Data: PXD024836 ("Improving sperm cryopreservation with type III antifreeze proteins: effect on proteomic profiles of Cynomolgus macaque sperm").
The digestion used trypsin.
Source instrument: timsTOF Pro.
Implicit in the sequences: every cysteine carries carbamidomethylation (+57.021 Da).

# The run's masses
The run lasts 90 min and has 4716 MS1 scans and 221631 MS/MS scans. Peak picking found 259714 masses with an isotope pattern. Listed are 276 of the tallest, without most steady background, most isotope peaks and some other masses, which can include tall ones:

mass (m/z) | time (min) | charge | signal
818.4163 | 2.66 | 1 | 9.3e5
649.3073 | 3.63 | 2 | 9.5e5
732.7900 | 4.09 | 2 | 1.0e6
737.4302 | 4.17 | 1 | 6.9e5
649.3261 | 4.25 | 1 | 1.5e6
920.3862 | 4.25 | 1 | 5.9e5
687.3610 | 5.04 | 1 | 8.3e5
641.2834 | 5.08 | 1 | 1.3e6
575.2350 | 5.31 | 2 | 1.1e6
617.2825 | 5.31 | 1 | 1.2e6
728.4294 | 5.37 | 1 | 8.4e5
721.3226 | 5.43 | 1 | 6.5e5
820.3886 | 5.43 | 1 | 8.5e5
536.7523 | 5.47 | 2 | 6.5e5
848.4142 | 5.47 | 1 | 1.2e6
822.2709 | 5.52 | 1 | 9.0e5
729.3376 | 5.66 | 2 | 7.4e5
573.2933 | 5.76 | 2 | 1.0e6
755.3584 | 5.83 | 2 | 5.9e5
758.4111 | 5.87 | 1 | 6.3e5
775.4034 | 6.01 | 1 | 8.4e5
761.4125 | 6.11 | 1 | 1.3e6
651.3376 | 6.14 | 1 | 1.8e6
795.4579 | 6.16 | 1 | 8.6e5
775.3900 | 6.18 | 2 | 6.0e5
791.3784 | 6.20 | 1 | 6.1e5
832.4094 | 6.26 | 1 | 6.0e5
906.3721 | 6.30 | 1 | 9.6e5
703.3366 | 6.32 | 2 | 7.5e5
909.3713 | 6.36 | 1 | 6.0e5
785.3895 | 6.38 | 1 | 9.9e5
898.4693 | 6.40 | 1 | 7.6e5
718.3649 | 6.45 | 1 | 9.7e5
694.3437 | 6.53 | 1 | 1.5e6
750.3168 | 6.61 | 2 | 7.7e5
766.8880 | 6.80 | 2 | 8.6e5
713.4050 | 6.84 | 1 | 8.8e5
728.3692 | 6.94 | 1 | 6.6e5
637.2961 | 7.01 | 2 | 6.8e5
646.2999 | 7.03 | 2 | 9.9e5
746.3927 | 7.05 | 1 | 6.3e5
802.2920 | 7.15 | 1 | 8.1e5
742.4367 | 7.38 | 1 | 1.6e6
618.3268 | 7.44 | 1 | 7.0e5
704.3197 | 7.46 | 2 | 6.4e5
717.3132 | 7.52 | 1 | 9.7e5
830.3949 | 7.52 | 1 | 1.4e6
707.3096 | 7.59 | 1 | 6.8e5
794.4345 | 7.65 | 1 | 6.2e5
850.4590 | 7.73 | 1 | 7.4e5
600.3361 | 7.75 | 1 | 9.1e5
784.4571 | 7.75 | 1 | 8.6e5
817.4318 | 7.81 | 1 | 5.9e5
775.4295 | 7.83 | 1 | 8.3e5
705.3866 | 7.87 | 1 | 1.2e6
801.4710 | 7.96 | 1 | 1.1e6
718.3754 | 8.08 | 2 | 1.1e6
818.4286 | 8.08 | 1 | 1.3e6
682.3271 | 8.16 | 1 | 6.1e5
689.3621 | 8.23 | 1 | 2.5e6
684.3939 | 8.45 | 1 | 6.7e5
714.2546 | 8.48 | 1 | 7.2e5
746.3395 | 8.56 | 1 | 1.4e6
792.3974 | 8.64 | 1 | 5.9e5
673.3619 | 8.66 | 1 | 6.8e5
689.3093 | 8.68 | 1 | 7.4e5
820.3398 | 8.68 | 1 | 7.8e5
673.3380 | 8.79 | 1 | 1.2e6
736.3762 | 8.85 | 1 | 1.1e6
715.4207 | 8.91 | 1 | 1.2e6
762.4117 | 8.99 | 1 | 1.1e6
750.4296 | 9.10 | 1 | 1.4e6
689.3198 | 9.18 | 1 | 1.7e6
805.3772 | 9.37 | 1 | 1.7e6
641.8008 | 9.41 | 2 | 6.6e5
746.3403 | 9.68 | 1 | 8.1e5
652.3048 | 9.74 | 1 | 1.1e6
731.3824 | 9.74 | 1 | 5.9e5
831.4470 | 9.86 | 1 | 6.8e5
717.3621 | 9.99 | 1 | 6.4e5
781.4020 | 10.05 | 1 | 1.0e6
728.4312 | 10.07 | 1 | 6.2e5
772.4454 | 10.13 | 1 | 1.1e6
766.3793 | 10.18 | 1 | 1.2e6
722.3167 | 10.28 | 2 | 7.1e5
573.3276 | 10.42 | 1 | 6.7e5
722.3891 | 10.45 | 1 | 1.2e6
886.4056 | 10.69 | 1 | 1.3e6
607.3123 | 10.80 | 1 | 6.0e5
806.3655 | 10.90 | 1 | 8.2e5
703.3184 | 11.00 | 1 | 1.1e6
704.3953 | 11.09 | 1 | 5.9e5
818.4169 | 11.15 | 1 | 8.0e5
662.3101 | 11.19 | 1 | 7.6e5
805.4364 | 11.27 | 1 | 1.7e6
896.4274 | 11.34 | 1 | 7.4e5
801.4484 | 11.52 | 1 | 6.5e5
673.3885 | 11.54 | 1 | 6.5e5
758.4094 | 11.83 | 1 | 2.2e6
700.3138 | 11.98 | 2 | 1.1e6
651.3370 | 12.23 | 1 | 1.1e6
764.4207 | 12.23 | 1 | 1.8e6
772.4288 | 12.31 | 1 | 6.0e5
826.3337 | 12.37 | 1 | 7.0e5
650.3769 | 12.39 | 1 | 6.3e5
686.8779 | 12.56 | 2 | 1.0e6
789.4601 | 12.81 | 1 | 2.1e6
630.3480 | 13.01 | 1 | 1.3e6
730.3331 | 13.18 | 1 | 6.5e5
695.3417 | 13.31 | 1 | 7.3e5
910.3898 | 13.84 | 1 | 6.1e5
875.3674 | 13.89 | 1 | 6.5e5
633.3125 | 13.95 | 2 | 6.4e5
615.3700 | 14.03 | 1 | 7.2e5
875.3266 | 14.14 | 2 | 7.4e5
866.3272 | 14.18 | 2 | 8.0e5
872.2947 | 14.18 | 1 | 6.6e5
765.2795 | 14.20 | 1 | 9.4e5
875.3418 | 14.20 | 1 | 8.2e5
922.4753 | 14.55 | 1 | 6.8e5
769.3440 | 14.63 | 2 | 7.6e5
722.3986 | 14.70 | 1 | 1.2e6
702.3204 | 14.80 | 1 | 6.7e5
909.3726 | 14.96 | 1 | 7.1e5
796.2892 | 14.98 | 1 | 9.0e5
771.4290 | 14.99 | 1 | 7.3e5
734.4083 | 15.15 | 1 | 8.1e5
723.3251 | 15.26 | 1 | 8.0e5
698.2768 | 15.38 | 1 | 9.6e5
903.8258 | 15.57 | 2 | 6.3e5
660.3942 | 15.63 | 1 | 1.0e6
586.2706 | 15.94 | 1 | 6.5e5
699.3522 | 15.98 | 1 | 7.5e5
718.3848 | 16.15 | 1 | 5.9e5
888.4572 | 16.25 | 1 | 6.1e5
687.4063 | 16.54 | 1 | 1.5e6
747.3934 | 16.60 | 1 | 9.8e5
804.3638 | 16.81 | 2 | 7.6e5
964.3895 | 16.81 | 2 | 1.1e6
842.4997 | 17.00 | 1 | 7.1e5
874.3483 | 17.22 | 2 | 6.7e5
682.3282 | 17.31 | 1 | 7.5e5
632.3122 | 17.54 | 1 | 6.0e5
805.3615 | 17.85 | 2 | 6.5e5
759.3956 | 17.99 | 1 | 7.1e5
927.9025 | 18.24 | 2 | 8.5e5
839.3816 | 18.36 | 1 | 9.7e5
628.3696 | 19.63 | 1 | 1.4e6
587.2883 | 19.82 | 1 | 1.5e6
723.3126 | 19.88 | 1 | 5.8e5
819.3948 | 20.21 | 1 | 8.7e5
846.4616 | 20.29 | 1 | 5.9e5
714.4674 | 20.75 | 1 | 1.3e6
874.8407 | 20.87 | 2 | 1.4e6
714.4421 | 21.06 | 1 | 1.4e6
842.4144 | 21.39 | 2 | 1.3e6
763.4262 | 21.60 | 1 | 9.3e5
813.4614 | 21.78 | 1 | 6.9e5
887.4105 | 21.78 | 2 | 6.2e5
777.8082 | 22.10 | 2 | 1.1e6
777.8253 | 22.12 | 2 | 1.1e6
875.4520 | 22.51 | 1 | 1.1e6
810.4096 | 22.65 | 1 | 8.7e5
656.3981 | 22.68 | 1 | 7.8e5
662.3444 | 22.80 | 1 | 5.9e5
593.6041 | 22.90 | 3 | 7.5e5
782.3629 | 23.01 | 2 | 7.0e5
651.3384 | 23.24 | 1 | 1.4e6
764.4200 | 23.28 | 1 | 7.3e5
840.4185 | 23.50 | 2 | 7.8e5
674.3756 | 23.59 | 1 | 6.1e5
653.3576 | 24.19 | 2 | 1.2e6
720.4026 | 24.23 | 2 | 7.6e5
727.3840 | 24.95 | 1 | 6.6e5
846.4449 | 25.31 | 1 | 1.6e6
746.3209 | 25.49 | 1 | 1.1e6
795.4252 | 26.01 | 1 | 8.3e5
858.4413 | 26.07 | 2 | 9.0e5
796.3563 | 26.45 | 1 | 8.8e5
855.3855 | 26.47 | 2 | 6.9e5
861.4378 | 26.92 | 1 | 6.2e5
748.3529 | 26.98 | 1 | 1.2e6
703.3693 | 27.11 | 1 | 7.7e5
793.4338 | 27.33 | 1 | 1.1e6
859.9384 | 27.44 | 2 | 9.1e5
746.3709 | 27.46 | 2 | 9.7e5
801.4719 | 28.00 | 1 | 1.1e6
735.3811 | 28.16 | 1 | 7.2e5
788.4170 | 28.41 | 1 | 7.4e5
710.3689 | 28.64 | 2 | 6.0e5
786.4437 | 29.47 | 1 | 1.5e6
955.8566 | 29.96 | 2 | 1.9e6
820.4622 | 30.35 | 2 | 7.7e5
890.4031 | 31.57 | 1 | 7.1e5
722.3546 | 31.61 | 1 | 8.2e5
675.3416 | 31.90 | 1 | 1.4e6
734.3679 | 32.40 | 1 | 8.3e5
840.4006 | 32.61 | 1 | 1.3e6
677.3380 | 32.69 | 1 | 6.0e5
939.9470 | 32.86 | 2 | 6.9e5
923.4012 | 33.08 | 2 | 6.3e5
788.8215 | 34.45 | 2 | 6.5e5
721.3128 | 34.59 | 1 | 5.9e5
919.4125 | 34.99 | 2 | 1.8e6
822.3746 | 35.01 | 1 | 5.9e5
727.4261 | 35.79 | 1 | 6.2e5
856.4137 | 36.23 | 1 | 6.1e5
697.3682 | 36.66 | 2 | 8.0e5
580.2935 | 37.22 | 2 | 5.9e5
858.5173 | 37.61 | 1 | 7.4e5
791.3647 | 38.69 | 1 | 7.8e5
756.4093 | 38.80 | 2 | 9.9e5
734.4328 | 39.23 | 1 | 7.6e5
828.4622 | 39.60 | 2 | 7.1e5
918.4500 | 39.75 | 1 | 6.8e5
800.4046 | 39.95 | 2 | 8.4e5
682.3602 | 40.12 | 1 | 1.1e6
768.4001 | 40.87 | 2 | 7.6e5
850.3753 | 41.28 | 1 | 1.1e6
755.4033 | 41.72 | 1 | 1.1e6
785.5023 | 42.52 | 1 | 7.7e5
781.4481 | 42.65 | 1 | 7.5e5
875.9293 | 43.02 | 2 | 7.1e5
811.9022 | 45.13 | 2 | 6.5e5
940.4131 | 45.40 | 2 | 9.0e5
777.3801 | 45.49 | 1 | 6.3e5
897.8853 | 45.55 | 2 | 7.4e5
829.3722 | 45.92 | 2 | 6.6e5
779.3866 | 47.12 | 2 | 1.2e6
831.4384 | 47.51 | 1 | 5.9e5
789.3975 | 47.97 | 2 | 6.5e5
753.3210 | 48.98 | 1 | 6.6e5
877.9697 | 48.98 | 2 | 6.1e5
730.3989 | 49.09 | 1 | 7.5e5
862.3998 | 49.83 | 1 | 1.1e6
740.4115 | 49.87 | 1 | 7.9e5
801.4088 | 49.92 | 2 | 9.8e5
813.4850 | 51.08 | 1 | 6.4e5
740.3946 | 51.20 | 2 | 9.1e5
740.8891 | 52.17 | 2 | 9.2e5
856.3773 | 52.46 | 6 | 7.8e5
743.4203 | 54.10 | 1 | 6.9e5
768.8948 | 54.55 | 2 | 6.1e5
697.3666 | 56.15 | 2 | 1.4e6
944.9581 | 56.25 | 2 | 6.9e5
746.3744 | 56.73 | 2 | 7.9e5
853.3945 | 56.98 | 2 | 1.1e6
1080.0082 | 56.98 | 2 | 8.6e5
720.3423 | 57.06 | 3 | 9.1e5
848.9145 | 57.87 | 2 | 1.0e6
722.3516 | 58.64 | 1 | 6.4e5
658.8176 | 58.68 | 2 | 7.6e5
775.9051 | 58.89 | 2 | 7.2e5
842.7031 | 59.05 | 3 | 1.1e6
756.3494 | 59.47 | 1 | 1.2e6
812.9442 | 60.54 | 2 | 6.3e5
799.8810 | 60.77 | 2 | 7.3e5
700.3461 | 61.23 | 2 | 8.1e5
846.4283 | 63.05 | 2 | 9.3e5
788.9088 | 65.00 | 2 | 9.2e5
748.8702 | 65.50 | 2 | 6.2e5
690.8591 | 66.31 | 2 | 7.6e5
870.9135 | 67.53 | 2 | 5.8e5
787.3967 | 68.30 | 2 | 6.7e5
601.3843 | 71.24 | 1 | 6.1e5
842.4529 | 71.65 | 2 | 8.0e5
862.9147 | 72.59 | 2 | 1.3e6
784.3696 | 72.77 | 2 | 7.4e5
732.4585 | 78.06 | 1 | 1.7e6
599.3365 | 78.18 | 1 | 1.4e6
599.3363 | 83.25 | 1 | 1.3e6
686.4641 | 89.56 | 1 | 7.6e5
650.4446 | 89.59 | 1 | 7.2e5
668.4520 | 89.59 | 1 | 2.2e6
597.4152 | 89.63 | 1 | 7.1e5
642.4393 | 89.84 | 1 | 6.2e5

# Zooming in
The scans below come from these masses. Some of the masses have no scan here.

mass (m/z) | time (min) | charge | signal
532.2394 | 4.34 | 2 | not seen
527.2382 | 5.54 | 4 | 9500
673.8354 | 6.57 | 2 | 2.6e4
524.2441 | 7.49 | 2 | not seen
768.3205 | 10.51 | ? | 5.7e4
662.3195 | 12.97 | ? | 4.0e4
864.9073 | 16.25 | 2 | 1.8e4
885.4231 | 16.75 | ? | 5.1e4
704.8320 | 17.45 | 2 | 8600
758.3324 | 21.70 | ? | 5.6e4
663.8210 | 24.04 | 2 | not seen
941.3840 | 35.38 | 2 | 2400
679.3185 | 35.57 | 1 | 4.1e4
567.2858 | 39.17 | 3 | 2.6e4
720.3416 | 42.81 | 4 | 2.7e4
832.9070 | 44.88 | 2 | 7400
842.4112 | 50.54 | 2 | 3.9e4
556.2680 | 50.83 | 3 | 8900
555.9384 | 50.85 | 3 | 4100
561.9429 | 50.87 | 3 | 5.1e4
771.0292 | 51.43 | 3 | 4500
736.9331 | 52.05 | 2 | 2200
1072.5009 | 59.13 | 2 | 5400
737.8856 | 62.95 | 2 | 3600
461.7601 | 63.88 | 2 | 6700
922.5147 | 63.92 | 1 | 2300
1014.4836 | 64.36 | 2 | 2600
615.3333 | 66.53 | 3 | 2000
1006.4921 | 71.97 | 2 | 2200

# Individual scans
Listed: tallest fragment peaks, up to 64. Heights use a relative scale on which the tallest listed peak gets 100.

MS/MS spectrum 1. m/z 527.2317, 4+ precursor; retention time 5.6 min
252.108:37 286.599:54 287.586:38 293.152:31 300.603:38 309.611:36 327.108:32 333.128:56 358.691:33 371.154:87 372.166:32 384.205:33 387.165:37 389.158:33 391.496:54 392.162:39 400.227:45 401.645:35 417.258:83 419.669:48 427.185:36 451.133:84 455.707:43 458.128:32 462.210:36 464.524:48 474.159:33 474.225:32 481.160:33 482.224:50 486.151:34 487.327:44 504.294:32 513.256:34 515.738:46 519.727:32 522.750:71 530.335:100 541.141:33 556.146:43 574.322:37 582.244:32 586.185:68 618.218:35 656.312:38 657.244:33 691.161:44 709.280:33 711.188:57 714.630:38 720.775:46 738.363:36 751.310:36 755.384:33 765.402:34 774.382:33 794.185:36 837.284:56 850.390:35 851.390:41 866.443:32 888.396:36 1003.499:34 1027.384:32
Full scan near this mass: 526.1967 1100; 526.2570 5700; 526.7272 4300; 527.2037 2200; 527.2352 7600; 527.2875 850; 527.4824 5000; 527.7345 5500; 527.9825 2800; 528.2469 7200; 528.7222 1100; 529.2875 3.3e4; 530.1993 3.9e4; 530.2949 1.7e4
Ranked matches:
* HNHCCQPKPPCCIK[Carbamyl]AR, probability 40%
Assigned peaks: 417.258 [y3]; 530.335 [y4]; 850.390 [y6]; 474.225 [y7++]; 522.750 [y8++]; 252.108 [b2]; 389.158 [b3]; 837.284 [b6]; 387.165 [b9+++]; 400.227 [y3-NH3]; 371.154 [b3-H2O]; 586.185 [internal HCCQ]

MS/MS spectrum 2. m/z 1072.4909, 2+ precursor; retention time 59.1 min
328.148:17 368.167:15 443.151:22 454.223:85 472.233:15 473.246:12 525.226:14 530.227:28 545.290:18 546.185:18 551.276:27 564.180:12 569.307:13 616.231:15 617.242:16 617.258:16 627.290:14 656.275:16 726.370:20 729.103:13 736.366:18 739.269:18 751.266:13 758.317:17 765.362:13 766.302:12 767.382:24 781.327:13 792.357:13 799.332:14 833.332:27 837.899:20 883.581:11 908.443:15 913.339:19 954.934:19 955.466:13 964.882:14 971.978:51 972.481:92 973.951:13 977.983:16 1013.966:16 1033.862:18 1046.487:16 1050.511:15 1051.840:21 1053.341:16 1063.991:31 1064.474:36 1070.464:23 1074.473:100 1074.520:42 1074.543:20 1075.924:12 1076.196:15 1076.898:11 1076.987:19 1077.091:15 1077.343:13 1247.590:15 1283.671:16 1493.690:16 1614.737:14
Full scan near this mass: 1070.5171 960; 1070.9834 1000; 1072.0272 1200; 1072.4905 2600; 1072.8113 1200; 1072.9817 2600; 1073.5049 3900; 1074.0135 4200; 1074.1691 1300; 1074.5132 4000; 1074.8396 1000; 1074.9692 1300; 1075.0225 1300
Ranked matches:
* TPEQCPSVVSLLSESYNPH, probability 25%
Assigned peaks: 530.227 [y4]; 617.258 [y5]; 833.332 [y7]; 328.148 [b3]; 616.231 [b5]; 1614.737 [b15]

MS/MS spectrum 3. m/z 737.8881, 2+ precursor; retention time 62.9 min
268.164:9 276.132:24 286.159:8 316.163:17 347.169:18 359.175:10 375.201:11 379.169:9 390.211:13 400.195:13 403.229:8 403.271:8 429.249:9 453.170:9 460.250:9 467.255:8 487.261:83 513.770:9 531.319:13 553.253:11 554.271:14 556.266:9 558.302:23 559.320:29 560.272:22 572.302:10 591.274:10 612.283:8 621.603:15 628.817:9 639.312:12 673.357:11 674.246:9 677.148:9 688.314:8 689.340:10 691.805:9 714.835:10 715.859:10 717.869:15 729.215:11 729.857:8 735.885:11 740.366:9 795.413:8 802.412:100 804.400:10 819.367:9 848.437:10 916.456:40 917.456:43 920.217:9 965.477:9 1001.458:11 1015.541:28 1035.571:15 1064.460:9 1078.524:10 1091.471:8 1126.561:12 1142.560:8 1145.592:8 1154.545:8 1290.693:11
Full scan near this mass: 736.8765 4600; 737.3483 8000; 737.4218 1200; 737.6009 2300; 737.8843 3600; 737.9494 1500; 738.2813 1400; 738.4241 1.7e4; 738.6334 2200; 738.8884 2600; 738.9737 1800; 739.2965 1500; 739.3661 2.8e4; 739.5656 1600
Ranked matches:
* IAFQVNPFAPGWK, probability 99%
Assigned peaks: 390.211 [y3]; 487.261 [y4]; 558.302 [y5]; 802.412 [y7]; 916.456 [y8]; 1015.541 [y9]; 572.302 [y10++]; 460.250 [b4]; 559.320 [b5]; 673.357 [b6]; 316.163 [y2-NH3]; 1126.561 [y10-NH3]; 347.169 [internal AFQ]; 375.201 [internal FQV]; 917.456 [y8 iso1]

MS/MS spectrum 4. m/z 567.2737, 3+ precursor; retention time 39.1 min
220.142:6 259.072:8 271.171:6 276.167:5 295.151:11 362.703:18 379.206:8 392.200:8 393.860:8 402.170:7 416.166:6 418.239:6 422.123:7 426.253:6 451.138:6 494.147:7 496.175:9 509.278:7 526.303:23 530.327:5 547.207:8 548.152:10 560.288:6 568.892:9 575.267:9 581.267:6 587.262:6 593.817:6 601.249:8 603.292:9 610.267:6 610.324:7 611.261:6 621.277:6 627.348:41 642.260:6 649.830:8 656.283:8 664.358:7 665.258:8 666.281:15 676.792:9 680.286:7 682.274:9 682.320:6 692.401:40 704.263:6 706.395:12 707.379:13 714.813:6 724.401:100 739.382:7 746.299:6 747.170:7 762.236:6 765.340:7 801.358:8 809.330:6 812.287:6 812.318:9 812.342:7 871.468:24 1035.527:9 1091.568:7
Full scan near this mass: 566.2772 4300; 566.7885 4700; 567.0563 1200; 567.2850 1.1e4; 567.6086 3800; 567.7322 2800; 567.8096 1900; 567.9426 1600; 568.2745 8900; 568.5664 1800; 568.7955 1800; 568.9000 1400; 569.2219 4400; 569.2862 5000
Ranked matches:
* FSNM[Oxidation]LGYFPTTIHR, probability 90%
Assigned peaks: 526.303 [y4]; 627.348 [y5]; 724.401 [y6]; 362.703 [y6++]; 871.468 [y7]; 496.175 [b4]; 666.281 [b6]; 295.151 [y2-NH3]; 509.278 [y4-NH3]; 610.324 [y5-NH3]; 706.395 [y6-H2O]; 707.379 [y6-NH3]; 593.817 [y10-H2O++]; 812.318 [b7-NH3]

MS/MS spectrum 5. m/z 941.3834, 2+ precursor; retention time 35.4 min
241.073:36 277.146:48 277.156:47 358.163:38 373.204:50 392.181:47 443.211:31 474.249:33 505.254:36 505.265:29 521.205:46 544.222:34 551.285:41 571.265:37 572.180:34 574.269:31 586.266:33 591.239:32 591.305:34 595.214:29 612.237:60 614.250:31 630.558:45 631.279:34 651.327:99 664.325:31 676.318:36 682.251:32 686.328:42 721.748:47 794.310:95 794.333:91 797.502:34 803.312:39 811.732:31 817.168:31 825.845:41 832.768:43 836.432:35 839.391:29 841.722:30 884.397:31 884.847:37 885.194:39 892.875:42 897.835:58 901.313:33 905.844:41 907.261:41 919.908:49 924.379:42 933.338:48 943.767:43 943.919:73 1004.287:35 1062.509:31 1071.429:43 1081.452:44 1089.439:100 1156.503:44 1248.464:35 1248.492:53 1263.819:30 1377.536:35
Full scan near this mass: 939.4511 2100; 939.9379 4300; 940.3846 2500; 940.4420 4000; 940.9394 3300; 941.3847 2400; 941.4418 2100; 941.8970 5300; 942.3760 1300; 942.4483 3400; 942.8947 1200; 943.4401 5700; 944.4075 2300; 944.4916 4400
Ranked matches:
* IYIDECPSEYYNCR, probability 45%
Assigned peaks: 1248.464 [y9]; 1377.536 [y10]; 803.312 [y12++]; 884.847 [y13++]; 277.156 [b2]; 505.265 [b4]; 794.333 [b6]; 1071.429 [y8-NH3]; 794.310 [y12-H2O++]; 1089.439 [b9-H2O]; 392.181 [internal YID]

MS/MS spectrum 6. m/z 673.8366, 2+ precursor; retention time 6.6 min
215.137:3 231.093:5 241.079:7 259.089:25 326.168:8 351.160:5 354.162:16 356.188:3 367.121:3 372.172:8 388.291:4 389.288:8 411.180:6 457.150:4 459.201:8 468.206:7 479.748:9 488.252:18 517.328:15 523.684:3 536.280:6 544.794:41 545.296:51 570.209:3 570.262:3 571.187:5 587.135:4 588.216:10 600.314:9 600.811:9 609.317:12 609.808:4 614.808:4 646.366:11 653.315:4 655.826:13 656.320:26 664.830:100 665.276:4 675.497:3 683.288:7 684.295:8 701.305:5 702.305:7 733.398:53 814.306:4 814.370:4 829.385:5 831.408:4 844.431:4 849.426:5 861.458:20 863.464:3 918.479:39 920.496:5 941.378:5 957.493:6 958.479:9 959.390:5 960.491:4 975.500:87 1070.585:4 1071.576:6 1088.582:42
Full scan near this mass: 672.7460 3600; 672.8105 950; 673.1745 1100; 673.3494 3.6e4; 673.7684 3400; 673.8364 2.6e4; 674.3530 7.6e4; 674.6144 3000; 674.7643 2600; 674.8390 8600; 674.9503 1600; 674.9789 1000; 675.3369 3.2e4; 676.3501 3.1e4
Ranked matches:
* EELGGQSEELKK, probability 99%
Assigned peaks: 388.291 [y3]; 517.328 [y4]; 646.366 [y5]; 733.398 [y6]; 861.458 [y7]; 918.479 [y8]; 975.500 [y9]; 488.252 [y9++]; 1088.582 [y10]; 544.794 [y10++]; 609.317 [y11++]; 259.089 [b2]; 372.172 [b3]; 701.305 [b7]; 959.390 [b9]; 844.431 [y7-NH3]; 957.493 [y9-H2O]; 958.479 [y9-NH3]; 479.748 [y9-NH3++]; 1070.585 [y10-H2O]; 536.280 [y10-NH3++]; 600.314 [y11-H2O++]; 600.811 [y11-NH3++]; 241.079 [b2-H2O]; 354.162 [b3-H2O]; 411.180 [b4-H2O]; 468.206 [b5-H2O]; 683.288 [b7-H2O]; 941.378 [b9-H2O]; 231.093 [a2]; 664.830 [prec-H2O++]; 356.188 [internal LGGQ]; 459.201 [internal SEEL]; 545.296 [y10++ iso1]

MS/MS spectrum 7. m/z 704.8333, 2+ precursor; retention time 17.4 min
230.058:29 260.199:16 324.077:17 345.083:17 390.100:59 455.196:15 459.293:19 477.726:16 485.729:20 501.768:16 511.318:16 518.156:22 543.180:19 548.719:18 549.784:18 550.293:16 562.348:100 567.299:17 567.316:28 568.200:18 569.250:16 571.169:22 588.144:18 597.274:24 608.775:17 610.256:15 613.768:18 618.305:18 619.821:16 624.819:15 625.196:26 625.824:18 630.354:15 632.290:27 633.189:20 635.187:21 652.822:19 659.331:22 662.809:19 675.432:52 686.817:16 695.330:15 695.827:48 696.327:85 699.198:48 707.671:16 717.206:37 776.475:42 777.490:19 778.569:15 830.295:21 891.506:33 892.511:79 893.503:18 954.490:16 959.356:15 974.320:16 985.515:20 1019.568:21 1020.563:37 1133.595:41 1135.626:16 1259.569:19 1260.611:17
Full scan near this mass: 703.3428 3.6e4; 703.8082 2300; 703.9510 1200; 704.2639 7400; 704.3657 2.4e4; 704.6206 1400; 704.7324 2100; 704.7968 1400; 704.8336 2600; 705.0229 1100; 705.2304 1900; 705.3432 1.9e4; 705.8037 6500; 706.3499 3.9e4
Ranked matches:
* CDNQDTISSKLK, probability 99%
Assigned peaks: 260.199 [y2]; 562.348 [y5]; 675.432 [y6]; 776.475 [y7]; 891.506 [y8]; 1019.568 [y9]; 1133.595 [y10]; 567.316 [y10++]; 624.819 [y11++]; 390.100 [b3]; 518.156 [b4]; 633.189 [b5]; 501.768 [y9-NH3++]; 717.206 [b6-NH3]; 830.295 [b7-NH3]; 695.827 [prec-H2O++]; 696.327 [prec-NH3++]

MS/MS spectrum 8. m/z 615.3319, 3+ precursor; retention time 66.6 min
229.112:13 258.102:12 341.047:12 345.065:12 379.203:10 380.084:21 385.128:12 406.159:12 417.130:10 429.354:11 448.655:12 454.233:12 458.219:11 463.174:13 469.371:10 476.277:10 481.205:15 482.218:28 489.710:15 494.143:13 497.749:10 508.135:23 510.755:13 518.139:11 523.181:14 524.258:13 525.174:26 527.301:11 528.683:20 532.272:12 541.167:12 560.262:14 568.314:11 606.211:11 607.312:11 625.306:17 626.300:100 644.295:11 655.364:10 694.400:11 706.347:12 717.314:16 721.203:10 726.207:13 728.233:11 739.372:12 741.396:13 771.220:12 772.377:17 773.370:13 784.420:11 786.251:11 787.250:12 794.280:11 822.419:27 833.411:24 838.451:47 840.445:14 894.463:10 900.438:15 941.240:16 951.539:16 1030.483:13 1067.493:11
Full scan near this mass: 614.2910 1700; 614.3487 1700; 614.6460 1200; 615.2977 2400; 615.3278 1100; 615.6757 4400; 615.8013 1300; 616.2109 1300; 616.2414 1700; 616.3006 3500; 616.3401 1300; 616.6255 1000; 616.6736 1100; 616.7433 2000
Ranked matches: no reliable match

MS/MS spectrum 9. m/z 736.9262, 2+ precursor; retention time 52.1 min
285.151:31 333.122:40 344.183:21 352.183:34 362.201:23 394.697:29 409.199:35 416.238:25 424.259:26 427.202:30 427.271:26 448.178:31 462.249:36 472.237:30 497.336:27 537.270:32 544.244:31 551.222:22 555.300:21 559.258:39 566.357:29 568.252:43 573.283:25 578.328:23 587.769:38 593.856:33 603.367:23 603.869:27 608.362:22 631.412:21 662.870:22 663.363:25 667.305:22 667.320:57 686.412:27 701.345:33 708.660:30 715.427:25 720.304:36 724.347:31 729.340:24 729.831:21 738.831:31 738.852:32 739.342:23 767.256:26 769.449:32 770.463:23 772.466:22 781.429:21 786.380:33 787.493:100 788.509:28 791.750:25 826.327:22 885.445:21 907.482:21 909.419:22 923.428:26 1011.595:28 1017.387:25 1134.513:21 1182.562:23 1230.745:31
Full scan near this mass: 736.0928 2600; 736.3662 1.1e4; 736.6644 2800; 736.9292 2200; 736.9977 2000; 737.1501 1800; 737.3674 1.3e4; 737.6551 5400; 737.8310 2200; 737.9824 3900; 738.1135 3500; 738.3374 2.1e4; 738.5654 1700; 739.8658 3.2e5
Ranked matches: unassigned

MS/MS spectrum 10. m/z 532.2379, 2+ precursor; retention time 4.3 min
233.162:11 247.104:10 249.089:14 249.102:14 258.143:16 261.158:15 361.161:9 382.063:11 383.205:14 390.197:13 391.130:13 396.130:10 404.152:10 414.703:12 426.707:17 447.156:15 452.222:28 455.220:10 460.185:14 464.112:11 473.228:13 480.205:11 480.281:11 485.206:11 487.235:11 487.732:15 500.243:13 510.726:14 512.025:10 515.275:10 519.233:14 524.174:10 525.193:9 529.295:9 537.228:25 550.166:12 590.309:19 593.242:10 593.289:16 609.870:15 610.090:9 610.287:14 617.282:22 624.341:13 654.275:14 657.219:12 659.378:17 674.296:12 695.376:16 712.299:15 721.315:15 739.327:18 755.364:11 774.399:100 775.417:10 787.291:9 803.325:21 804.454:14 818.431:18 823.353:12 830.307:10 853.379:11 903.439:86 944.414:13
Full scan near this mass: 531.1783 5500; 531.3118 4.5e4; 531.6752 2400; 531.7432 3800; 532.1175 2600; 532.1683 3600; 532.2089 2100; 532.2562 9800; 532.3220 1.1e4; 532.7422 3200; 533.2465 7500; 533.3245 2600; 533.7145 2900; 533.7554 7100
Ranked matches:
* FLEHM[Oxidation]QDK, probability 90%
Assigned peaks: 537.228 [y4]; 803.325 [y6]; 261.158 [b2]; 390.197 [b3]; 674.296 [b5]; 473.228 [y4-CH4SO]; 610.287 [y5-CH4SO]; 739.327 [y6-CH4SO]; 853.379 [b7-CH4SO]; 233.162 [a2]; 500.243 [prec-CH4SO++]

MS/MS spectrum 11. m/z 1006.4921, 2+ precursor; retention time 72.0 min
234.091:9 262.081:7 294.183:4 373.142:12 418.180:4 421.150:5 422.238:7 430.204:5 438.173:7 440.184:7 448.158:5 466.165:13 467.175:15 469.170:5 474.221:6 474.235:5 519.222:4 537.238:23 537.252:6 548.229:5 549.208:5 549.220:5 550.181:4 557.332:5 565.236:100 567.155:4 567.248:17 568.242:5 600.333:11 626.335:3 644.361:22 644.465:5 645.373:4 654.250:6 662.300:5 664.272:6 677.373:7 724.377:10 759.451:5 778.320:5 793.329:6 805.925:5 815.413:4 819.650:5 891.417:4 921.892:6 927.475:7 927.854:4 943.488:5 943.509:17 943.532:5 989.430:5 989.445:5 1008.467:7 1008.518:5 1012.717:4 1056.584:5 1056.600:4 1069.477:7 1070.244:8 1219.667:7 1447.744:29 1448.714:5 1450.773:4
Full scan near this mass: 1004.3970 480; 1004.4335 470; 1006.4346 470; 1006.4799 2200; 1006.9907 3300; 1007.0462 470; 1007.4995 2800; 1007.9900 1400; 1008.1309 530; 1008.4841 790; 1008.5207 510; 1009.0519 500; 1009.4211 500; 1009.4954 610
Ranked matches:
* CTGFVPMYIGEISPTALR, probability 90%
Assigned peaks: 557.332 [y5]; 644.361 [y6]; 943.532 [y9]; 1056.600 [y10]; 1219.667 [y11]; 1447.744 [y13]; 724.377 [y13++]; 262.081 [b2]; 466.165 [b4]; 565.236 [b5]; 662.300 [b6]; 793.329 [b7]; 1069.477 [b9]; 448.158 [b4-H2O]; 234.091 [a2]; 438.173 [a4]

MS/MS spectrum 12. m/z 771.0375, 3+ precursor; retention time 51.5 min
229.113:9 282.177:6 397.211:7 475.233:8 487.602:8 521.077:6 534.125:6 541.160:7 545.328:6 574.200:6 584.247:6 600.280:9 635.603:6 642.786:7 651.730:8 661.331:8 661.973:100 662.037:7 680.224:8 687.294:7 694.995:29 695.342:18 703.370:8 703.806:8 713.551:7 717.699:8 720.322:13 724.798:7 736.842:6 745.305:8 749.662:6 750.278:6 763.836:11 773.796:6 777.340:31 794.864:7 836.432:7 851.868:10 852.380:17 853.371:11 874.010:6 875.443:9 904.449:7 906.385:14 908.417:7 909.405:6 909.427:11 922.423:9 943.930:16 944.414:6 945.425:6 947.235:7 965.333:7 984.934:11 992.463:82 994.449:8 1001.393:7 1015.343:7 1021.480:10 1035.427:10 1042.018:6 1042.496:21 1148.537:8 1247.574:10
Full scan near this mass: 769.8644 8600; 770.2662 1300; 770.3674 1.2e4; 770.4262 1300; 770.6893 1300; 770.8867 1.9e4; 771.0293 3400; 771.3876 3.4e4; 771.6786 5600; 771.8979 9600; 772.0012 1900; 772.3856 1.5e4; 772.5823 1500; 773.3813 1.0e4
Ranked matches:
* EVVPALDDLNSHVTCSVYHR, probability 90%
Assigned peaks: 475.233 [y3]; 661.331 [y5]; 922.423 [y7]; 1021.480 [y8]; 736.842 [y12++]; 851.868 [y14++]; 908.417 [y15++]; 943.930 [y16++]; 992.463 [y17++]; 661.973 [y17+++]; 1042.018 [y18++]; 694.995 [y18+++]; 229.113 [b2]; 695.342 [b13++]; 282.177 [internal PAL]

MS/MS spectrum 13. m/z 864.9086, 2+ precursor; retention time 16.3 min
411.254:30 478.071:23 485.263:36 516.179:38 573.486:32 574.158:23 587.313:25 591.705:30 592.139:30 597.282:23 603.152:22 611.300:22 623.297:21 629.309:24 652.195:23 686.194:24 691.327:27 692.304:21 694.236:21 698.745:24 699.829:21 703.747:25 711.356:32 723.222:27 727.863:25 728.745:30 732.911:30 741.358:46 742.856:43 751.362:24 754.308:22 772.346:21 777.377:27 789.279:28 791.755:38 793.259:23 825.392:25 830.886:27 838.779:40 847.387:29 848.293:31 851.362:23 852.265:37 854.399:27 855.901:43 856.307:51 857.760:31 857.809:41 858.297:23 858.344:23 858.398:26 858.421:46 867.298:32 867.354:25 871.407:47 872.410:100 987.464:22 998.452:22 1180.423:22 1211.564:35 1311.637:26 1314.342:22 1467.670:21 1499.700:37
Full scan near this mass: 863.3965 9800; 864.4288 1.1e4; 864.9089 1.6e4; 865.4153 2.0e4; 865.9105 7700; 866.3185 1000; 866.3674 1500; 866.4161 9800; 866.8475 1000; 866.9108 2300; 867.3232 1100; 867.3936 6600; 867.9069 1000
Ranked matches:
* QKVEEQEPELTSTPN, probability 80%
Assigned peaks: 858.421 [y8]; 987.464 [y9]; 485.263 [b4]; 871.407 [b7]; 1311.637 [b11]; 699.829 [b12++]; 1499.700 [b13]; 597.282 [b5-NH3]; 854.399 [b7-NH3]; 691.327 [b12-NH3++]; 741.358 [b13-H2O++]; 855.901 [prec-H2O++]; 629.309 [internal PELTST]

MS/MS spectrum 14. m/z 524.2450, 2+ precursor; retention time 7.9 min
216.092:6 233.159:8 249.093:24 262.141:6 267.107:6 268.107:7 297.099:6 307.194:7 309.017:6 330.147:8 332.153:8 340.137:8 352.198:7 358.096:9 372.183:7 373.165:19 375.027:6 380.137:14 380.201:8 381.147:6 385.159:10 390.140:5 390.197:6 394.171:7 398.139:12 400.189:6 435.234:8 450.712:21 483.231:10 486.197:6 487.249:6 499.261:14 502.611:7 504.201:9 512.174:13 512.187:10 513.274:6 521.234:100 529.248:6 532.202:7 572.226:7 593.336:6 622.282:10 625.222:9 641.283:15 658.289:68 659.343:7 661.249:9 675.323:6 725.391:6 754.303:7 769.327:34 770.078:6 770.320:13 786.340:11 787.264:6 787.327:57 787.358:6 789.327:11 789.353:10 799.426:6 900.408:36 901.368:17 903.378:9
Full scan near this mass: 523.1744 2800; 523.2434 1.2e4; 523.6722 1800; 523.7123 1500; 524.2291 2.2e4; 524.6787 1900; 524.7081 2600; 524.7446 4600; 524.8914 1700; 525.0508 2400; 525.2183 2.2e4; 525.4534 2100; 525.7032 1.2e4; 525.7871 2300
Relative to scan 10, the neutral mass is about 15.99 Da lighter. The peaks in common include scan 10's b3. Shifted by that mass: that scan's y4 to 521.234, y6 to 787.327.
Ranked matches:
* FLEHMQDK, probability 99%
Assigned peaks: 262.141 [y2]; 521.234 [y4]; 787.327 [y6]; 394.171 [y6++]; 900.408 [y7]; 450.712 [y7++]; 390.197 [b3]; 658.289 [b5]; 786.340 [b6]; 901.368 [b7]; 372.183 [y3-H2O]; 373.165 [y3-NH3]; 504.201 [y4-NH3]; 641.283 [y5-NH3]; 770.320 [y6-NH3]; 769.327 [b6-NH3]; 385.159 [b6-NH3++]; 233.159 [a2]; 249.093 [internal EH-H2O]; 267.107 [internal EH]; 512.187 [internal HMQD]

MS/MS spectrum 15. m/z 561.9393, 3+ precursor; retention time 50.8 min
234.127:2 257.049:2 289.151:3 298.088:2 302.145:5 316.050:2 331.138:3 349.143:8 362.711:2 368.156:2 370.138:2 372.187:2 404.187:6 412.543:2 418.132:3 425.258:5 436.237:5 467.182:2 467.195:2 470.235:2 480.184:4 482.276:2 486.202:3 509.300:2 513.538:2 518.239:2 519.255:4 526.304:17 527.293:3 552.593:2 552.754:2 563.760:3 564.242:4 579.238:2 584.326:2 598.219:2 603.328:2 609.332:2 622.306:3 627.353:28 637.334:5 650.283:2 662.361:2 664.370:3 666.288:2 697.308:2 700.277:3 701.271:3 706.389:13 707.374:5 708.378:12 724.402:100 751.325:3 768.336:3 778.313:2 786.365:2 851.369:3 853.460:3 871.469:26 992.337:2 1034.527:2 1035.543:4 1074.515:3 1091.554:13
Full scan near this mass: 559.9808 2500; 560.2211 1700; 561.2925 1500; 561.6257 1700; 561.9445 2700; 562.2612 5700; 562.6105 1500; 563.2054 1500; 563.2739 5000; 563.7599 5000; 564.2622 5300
Against scan 4, this peptide measures about 16.00 Da lighter. Recurring here: that scan's y4, y5, y6 and y7. Shifted by that mass: scan 4's b4 to 480.184, b6 to 650.283.
Ranked matches:
* FSNMLGYFPTTIHR, probability 99%
Assigned peaks: 425.258 [y3]; 526.304 [y4]; 627.353 [y5]; 724.402 [y6]; 871.469 [y7]; 436.237 [y7++]; 1034.527 [y8]; 1091.554 [y9]; 349.143 [b3]; 480.184 [b4]; 650.283 [b6]; 609.332 [y5-H2O]; 706.389 [y6-H2O]; 707.374 [y6-NH3]; 853.460 [y7-H2O]; 1074.515 [y9-NH3]; 331.138 [b3-H2O]; 368.156 [internal GYF]

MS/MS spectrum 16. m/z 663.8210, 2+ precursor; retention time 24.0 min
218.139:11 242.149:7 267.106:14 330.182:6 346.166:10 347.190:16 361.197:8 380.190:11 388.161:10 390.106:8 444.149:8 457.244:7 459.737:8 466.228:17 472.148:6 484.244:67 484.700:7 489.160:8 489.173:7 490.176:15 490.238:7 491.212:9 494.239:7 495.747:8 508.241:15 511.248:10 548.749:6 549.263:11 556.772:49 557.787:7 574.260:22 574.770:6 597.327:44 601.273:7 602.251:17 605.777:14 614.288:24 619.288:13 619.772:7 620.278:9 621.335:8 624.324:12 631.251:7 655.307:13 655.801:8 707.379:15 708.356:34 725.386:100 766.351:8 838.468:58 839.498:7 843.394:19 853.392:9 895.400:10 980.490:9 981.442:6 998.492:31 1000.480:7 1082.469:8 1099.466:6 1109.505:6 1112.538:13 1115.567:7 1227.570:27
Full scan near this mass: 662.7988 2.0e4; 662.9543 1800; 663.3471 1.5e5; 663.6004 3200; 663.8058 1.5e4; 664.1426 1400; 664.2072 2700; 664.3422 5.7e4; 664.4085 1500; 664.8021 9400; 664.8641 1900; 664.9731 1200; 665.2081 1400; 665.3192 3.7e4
Ranked matches:
* VDNCLQLHEAK, probability 99%
Assigned peaks: 347.190 [y3]; 484.244 [y4]; 597.327 [y5]; 725.386 [y6]; 838.468 [y7]; 998.492 [y8]; 1112.538 [y9]; 556.772 [y9++]; 1227.570 [y10]; 614.288 [y10++]; 489.173 [b4]; 602.251 [b5]; 843.394 [b7]; 1109.505 [b9]; 466.228 [y4-H2O]; 707.379 [y6-H2O]; 708.356 [y6-NH3]; 980.490 [y8-H2O]; 605.777 [y10-NH3++]; 472.148 [b4-NH3]; 574.260 [a5]; 655.307 [prec-NH3++]; 242.149 [internal LQ]; 267.106 [internal HE]; 380.190 [internal LHE]; 388.161 [internal NCL]; 390.106 [internal DNC]

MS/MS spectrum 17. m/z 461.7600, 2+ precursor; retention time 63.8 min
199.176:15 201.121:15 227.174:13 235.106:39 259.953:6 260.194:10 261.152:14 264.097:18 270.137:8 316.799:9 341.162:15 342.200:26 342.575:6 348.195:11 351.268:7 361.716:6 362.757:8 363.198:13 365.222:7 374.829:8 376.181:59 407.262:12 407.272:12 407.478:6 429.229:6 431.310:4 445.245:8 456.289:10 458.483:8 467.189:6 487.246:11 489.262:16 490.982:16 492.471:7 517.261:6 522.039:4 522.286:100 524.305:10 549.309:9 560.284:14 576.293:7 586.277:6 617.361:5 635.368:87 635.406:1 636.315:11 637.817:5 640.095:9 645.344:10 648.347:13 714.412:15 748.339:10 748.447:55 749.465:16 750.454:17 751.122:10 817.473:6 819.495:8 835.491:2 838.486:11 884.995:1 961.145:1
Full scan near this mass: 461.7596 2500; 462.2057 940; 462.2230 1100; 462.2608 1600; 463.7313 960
Ranked matches:
* SSLLDFLK, probability 99%
Assigned peaks: 260.194 [y2]; 407.262 [y3]; 522.286 [y4]; 635.368 [y5]; 748.447 [y6]; 835.491 [y7]; 617.361 [y5-H2O]; 817.473 [y7-H2O]; 270.137 [b3-H2O]; 342.200 [internal LLD]; 376.181 [internal LDF]; 429.229 [internal SLLD]

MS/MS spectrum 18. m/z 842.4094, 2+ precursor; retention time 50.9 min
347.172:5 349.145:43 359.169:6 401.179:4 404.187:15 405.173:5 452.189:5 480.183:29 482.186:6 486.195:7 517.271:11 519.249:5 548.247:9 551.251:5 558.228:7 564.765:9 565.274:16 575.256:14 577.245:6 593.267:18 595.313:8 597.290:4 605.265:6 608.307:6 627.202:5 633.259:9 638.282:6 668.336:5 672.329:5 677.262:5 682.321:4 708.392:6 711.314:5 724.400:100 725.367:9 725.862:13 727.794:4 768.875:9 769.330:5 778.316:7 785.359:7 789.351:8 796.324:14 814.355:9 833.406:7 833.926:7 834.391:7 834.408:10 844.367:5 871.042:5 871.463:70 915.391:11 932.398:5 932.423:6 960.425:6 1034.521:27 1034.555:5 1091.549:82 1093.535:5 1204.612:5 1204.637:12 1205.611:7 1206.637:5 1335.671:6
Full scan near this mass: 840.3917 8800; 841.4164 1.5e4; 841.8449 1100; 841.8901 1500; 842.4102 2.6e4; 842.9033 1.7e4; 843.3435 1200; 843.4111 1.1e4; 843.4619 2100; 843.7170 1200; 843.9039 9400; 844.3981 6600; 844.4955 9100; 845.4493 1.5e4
The same neutral mass as scan 15, at another charge and at about the same time. Recurring here: that scan's b3, b4, y6, y7, y8 and y9.
Ranked matches:
* FSNMLGYFPTTIHR, probability 99%
Assigned peaks: 724.400 [y6]; 871.463 [y7]; 1034.521 [y8]; 1091.549 [y9]; 1204.637 [y10]; 1335.671 [y11]; 668.336 [y11++]; 725.367 [y12++]; 768.875 [y13++]; 349.145 [b3]; 480.183 [b4]; 593.267 [b5]; 960.425 [b8]; 575.256 [b5-H2O]; 633.259 [b6-NH3]; 796.324 [b7-NH3]; 452.189 [a4]; 565.274 [a5]; 932.423 [a8]; 833.406 [prec-H2O++]; 359.169 [internal NML]; 725.862 [y12++ iso1]

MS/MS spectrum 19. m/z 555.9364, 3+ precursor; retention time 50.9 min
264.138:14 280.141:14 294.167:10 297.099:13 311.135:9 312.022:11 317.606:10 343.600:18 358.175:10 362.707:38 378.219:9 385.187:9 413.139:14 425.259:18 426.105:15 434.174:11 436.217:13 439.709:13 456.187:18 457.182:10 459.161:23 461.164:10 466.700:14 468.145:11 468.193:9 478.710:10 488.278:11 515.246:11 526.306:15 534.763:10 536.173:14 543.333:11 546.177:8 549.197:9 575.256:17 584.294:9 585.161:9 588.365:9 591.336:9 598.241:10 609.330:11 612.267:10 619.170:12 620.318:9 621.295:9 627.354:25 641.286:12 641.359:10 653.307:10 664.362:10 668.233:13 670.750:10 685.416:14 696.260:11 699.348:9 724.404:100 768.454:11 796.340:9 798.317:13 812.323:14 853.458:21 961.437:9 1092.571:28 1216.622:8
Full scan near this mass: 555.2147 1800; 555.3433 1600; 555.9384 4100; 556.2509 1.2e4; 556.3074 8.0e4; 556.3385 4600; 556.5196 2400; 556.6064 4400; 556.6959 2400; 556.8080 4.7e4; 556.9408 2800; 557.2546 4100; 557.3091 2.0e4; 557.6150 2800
Ranked matches: not identified

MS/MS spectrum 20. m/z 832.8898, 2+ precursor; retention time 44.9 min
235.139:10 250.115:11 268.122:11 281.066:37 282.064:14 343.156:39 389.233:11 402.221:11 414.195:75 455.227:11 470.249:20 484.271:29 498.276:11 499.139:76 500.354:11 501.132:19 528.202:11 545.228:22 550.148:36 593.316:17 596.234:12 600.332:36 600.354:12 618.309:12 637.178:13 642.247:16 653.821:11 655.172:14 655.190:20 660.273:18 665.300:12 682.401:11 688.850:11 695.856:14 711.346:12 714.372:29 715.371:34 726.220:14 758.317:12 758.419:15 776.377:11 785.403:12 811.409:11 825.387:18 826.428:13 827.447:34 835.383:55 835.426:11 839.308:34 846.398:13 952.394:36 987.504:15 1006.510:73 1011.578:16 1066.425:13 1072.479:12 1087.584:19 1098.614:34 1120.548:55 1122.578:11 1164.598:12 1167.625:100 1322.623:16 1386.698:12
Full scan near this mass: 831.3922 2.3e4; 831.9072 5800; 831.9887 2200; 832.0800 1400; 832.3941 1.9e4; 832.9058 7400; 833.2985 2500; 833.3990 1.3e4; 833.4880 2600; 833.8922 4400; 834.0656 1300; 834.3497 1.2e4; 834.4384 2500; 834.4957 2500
Ranked matches:
* NQ[Deamidated]VAMNPTNTIFDAK, probability 50%
* N[Deamidated]QVAMNPTNTIFDAK, probability 30%
Localization is not certain.
Assigned peaks (first sequence): 593.316 [y5]; 455.227 [y8++]; 1006.510 [y9]; 1120.548 [y10]; 1322.623 [y12]; 711.346 [y13++]; 343.156 [b3]; 414.195 [b4]; 545.228 [b5]; 1072.479 [b10]; 528.202 [b5-NH3]; 642.247 [b6-NH3]

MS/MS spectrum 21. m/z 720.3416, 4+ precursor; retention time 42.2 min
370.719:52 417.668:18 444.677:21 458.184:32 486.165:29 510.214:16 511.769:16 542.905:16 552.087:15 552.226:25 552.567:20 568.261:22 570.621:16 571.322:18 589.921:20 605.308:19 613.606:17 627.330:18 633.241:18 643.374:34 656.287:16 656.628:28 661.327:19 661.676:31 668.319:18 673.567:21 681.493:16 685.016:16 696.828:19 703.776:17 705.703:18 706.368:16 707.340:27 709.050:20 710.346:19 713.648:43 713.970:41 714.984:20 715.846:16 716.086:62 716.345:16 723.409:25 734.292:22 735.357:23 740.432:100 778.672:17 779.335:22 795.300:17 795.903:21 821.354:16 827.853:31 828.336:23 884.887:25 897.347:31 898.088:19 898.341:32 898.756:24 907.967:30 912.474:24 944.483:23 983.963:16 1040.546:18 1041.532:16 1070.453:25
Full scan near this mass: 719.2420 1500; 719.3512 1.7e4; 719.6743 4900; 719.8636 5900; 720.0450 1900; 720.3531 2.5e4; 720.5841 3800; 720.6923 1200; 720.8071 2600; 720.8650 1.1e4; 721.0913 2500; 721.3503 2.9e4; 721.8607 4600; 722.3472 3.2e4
Ranked matches:
* STCHFTYPASHDLHLAQGDPNQLLR, probability 90%
Assigned peaks: 643.374 [y5]; 740.432 [y6]; 370.719 [y6++]; 912.474 [y8]; 1040.546 [y9]; 605.308 [y16+++]; 661.327 [y18+++]; 486.165 [b4]; 633.241 [b5]; 734.292 [b6]; 897.347 [b7]; 827.853 [b14++]; 552.226 [b14+++]; 589.921 [b15+++]; 613.606 [b16+++]; 983.963 [b17++]; 656.287 [b17+++]; 713.648 [b19+++]; 723.409 [y6-NH3]; 511.769 [y9-H2O++]; 715.846 [prec-H2O++++]; 716.086 [prec-NH3++++]

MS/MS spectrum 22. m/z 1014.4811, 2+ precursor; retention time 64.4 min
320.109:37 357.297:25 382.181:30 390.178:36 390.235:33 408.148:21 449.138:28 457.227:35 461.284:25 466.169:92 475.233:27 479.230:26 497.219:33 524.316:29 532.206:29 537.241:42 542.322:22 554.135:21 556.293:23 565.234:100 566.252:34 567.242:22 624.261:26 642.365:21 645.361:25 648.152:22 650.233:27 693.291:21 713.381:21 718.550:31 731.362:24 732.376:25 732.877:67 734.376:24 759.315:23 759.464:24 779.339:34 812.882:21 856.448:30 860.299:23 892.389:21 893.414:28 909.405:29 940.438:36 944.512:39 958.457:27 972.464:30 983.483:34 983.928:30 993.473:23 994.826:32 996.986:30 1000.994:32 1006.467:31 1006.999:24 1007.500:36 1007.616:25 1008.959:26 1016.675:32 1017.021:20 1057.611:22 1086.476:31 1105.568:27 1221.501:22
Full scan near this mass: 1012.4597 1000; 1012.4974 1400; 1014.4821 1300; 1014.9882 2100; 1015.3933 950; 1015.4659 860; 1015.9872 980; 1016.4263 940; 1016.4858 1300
Ranked matches: no reliable match

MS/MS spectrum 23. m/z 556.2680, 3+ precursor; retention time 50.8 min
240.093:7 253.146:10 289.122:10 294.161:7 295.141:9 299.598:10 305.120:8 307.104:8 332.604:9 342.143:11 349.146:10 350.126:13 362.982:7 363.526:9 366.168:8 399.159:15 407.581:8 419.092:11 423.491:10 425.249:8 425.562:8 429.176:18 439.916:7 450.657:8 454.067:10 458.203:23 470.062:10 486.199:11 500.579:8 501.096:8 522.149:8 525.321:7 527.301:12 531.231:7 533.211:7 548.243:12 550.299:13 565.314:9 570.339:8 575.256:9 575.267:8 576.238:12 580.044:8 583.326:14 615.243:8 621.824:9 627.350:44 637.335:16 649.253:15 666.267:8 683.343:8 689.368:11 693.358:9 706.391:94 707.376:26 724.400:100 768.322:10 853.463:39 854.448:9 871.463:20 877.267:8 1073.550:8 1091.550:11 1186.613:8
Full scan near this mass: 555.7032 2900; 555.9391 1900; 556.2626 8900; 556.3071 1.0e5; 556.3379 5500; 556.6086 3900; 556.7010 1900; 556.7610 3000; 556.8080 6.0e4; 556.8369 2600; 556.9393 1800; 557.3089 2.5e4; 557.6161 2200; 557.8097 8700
Ranked matches:
* FSN[Ammonia-loss]MLGYFPTTIHR, probability 30%
Assigned peaks: 627.350 [y5]; 724.400 [y6]; 871.463 [y7]; 1091.550 [y9]; 576.238 [b5]; 294.161 [y2-H2O]; 706.391 [y6-H2O]; 707.376 [y6-NH3]; 853.463 [y7-H2O]; 854.448 [y7-NH3]; 1073.550 [y9-H2O]; 1186.613 [y10-H2O]; 615.243 [b6-H2O]; 548.243 [a5]; 342.143 [internal N[Ammonia-loss]ML]; 429.176 [internal SN[Ammonia-loss]ML]

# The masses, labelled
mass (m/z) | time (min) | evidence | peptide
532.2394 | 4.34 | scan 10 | FLEHM[Oxidation]QDK
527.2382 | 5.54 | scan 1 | HNHCCQPKPPCCIK[Carbamyl]AR (only a guess)
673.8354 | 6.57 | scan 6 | EELGGQSEELKK
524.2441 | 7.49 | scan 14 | FLEHMQDK
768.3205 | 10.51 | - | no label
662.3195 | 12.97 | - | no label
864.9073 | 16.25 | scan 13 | QKVEEQEPELTSTPN (uncertain)
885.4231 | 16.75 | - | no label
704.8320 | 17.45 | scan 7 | CDNQDTISSKLK
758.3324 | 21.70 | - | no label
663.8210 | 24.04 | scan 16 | VDNCLQLHEAK
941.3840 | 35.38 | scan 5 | IYIDECPSEYYNCR (only a guess)
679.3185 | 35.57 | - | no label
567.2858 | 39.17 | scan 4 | FSNM[Oxidation]LGYFPTTIHR
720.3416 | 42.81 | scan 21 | STCHFTYPASHDLHLAQGDPNQLLR
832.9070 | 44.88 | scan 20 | NQ[Deamidated]VAMNPTNTIFDAK (only a guess)
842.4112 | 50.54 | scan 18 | FSNMLGYFPTTIHR
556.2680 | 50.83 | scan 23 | FSN[Ammonia-loss]MLGYFPTTIHR (only a guess)
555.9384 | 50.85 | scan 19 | no label
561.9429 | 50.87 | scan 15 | FSNMLGYFPTTIHR
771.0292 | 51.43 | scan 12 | EVVPALDDLNSHVTCSVYHR
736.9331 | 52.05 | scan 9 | no label
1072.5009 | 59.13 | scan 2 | TPEQCPSVVSLLSESYNPH (only a guess)
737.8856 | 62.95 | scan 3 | IAFQVNPFAPGWK
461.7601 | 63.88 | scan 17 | SSLLDFLK
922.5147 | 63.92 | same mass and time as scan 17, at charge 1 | SSLLDFLK
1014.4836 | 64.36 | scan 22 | no label
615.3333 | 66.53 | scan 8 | no label
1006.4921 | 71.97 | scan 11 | CTGFVPMYIGEISPTALR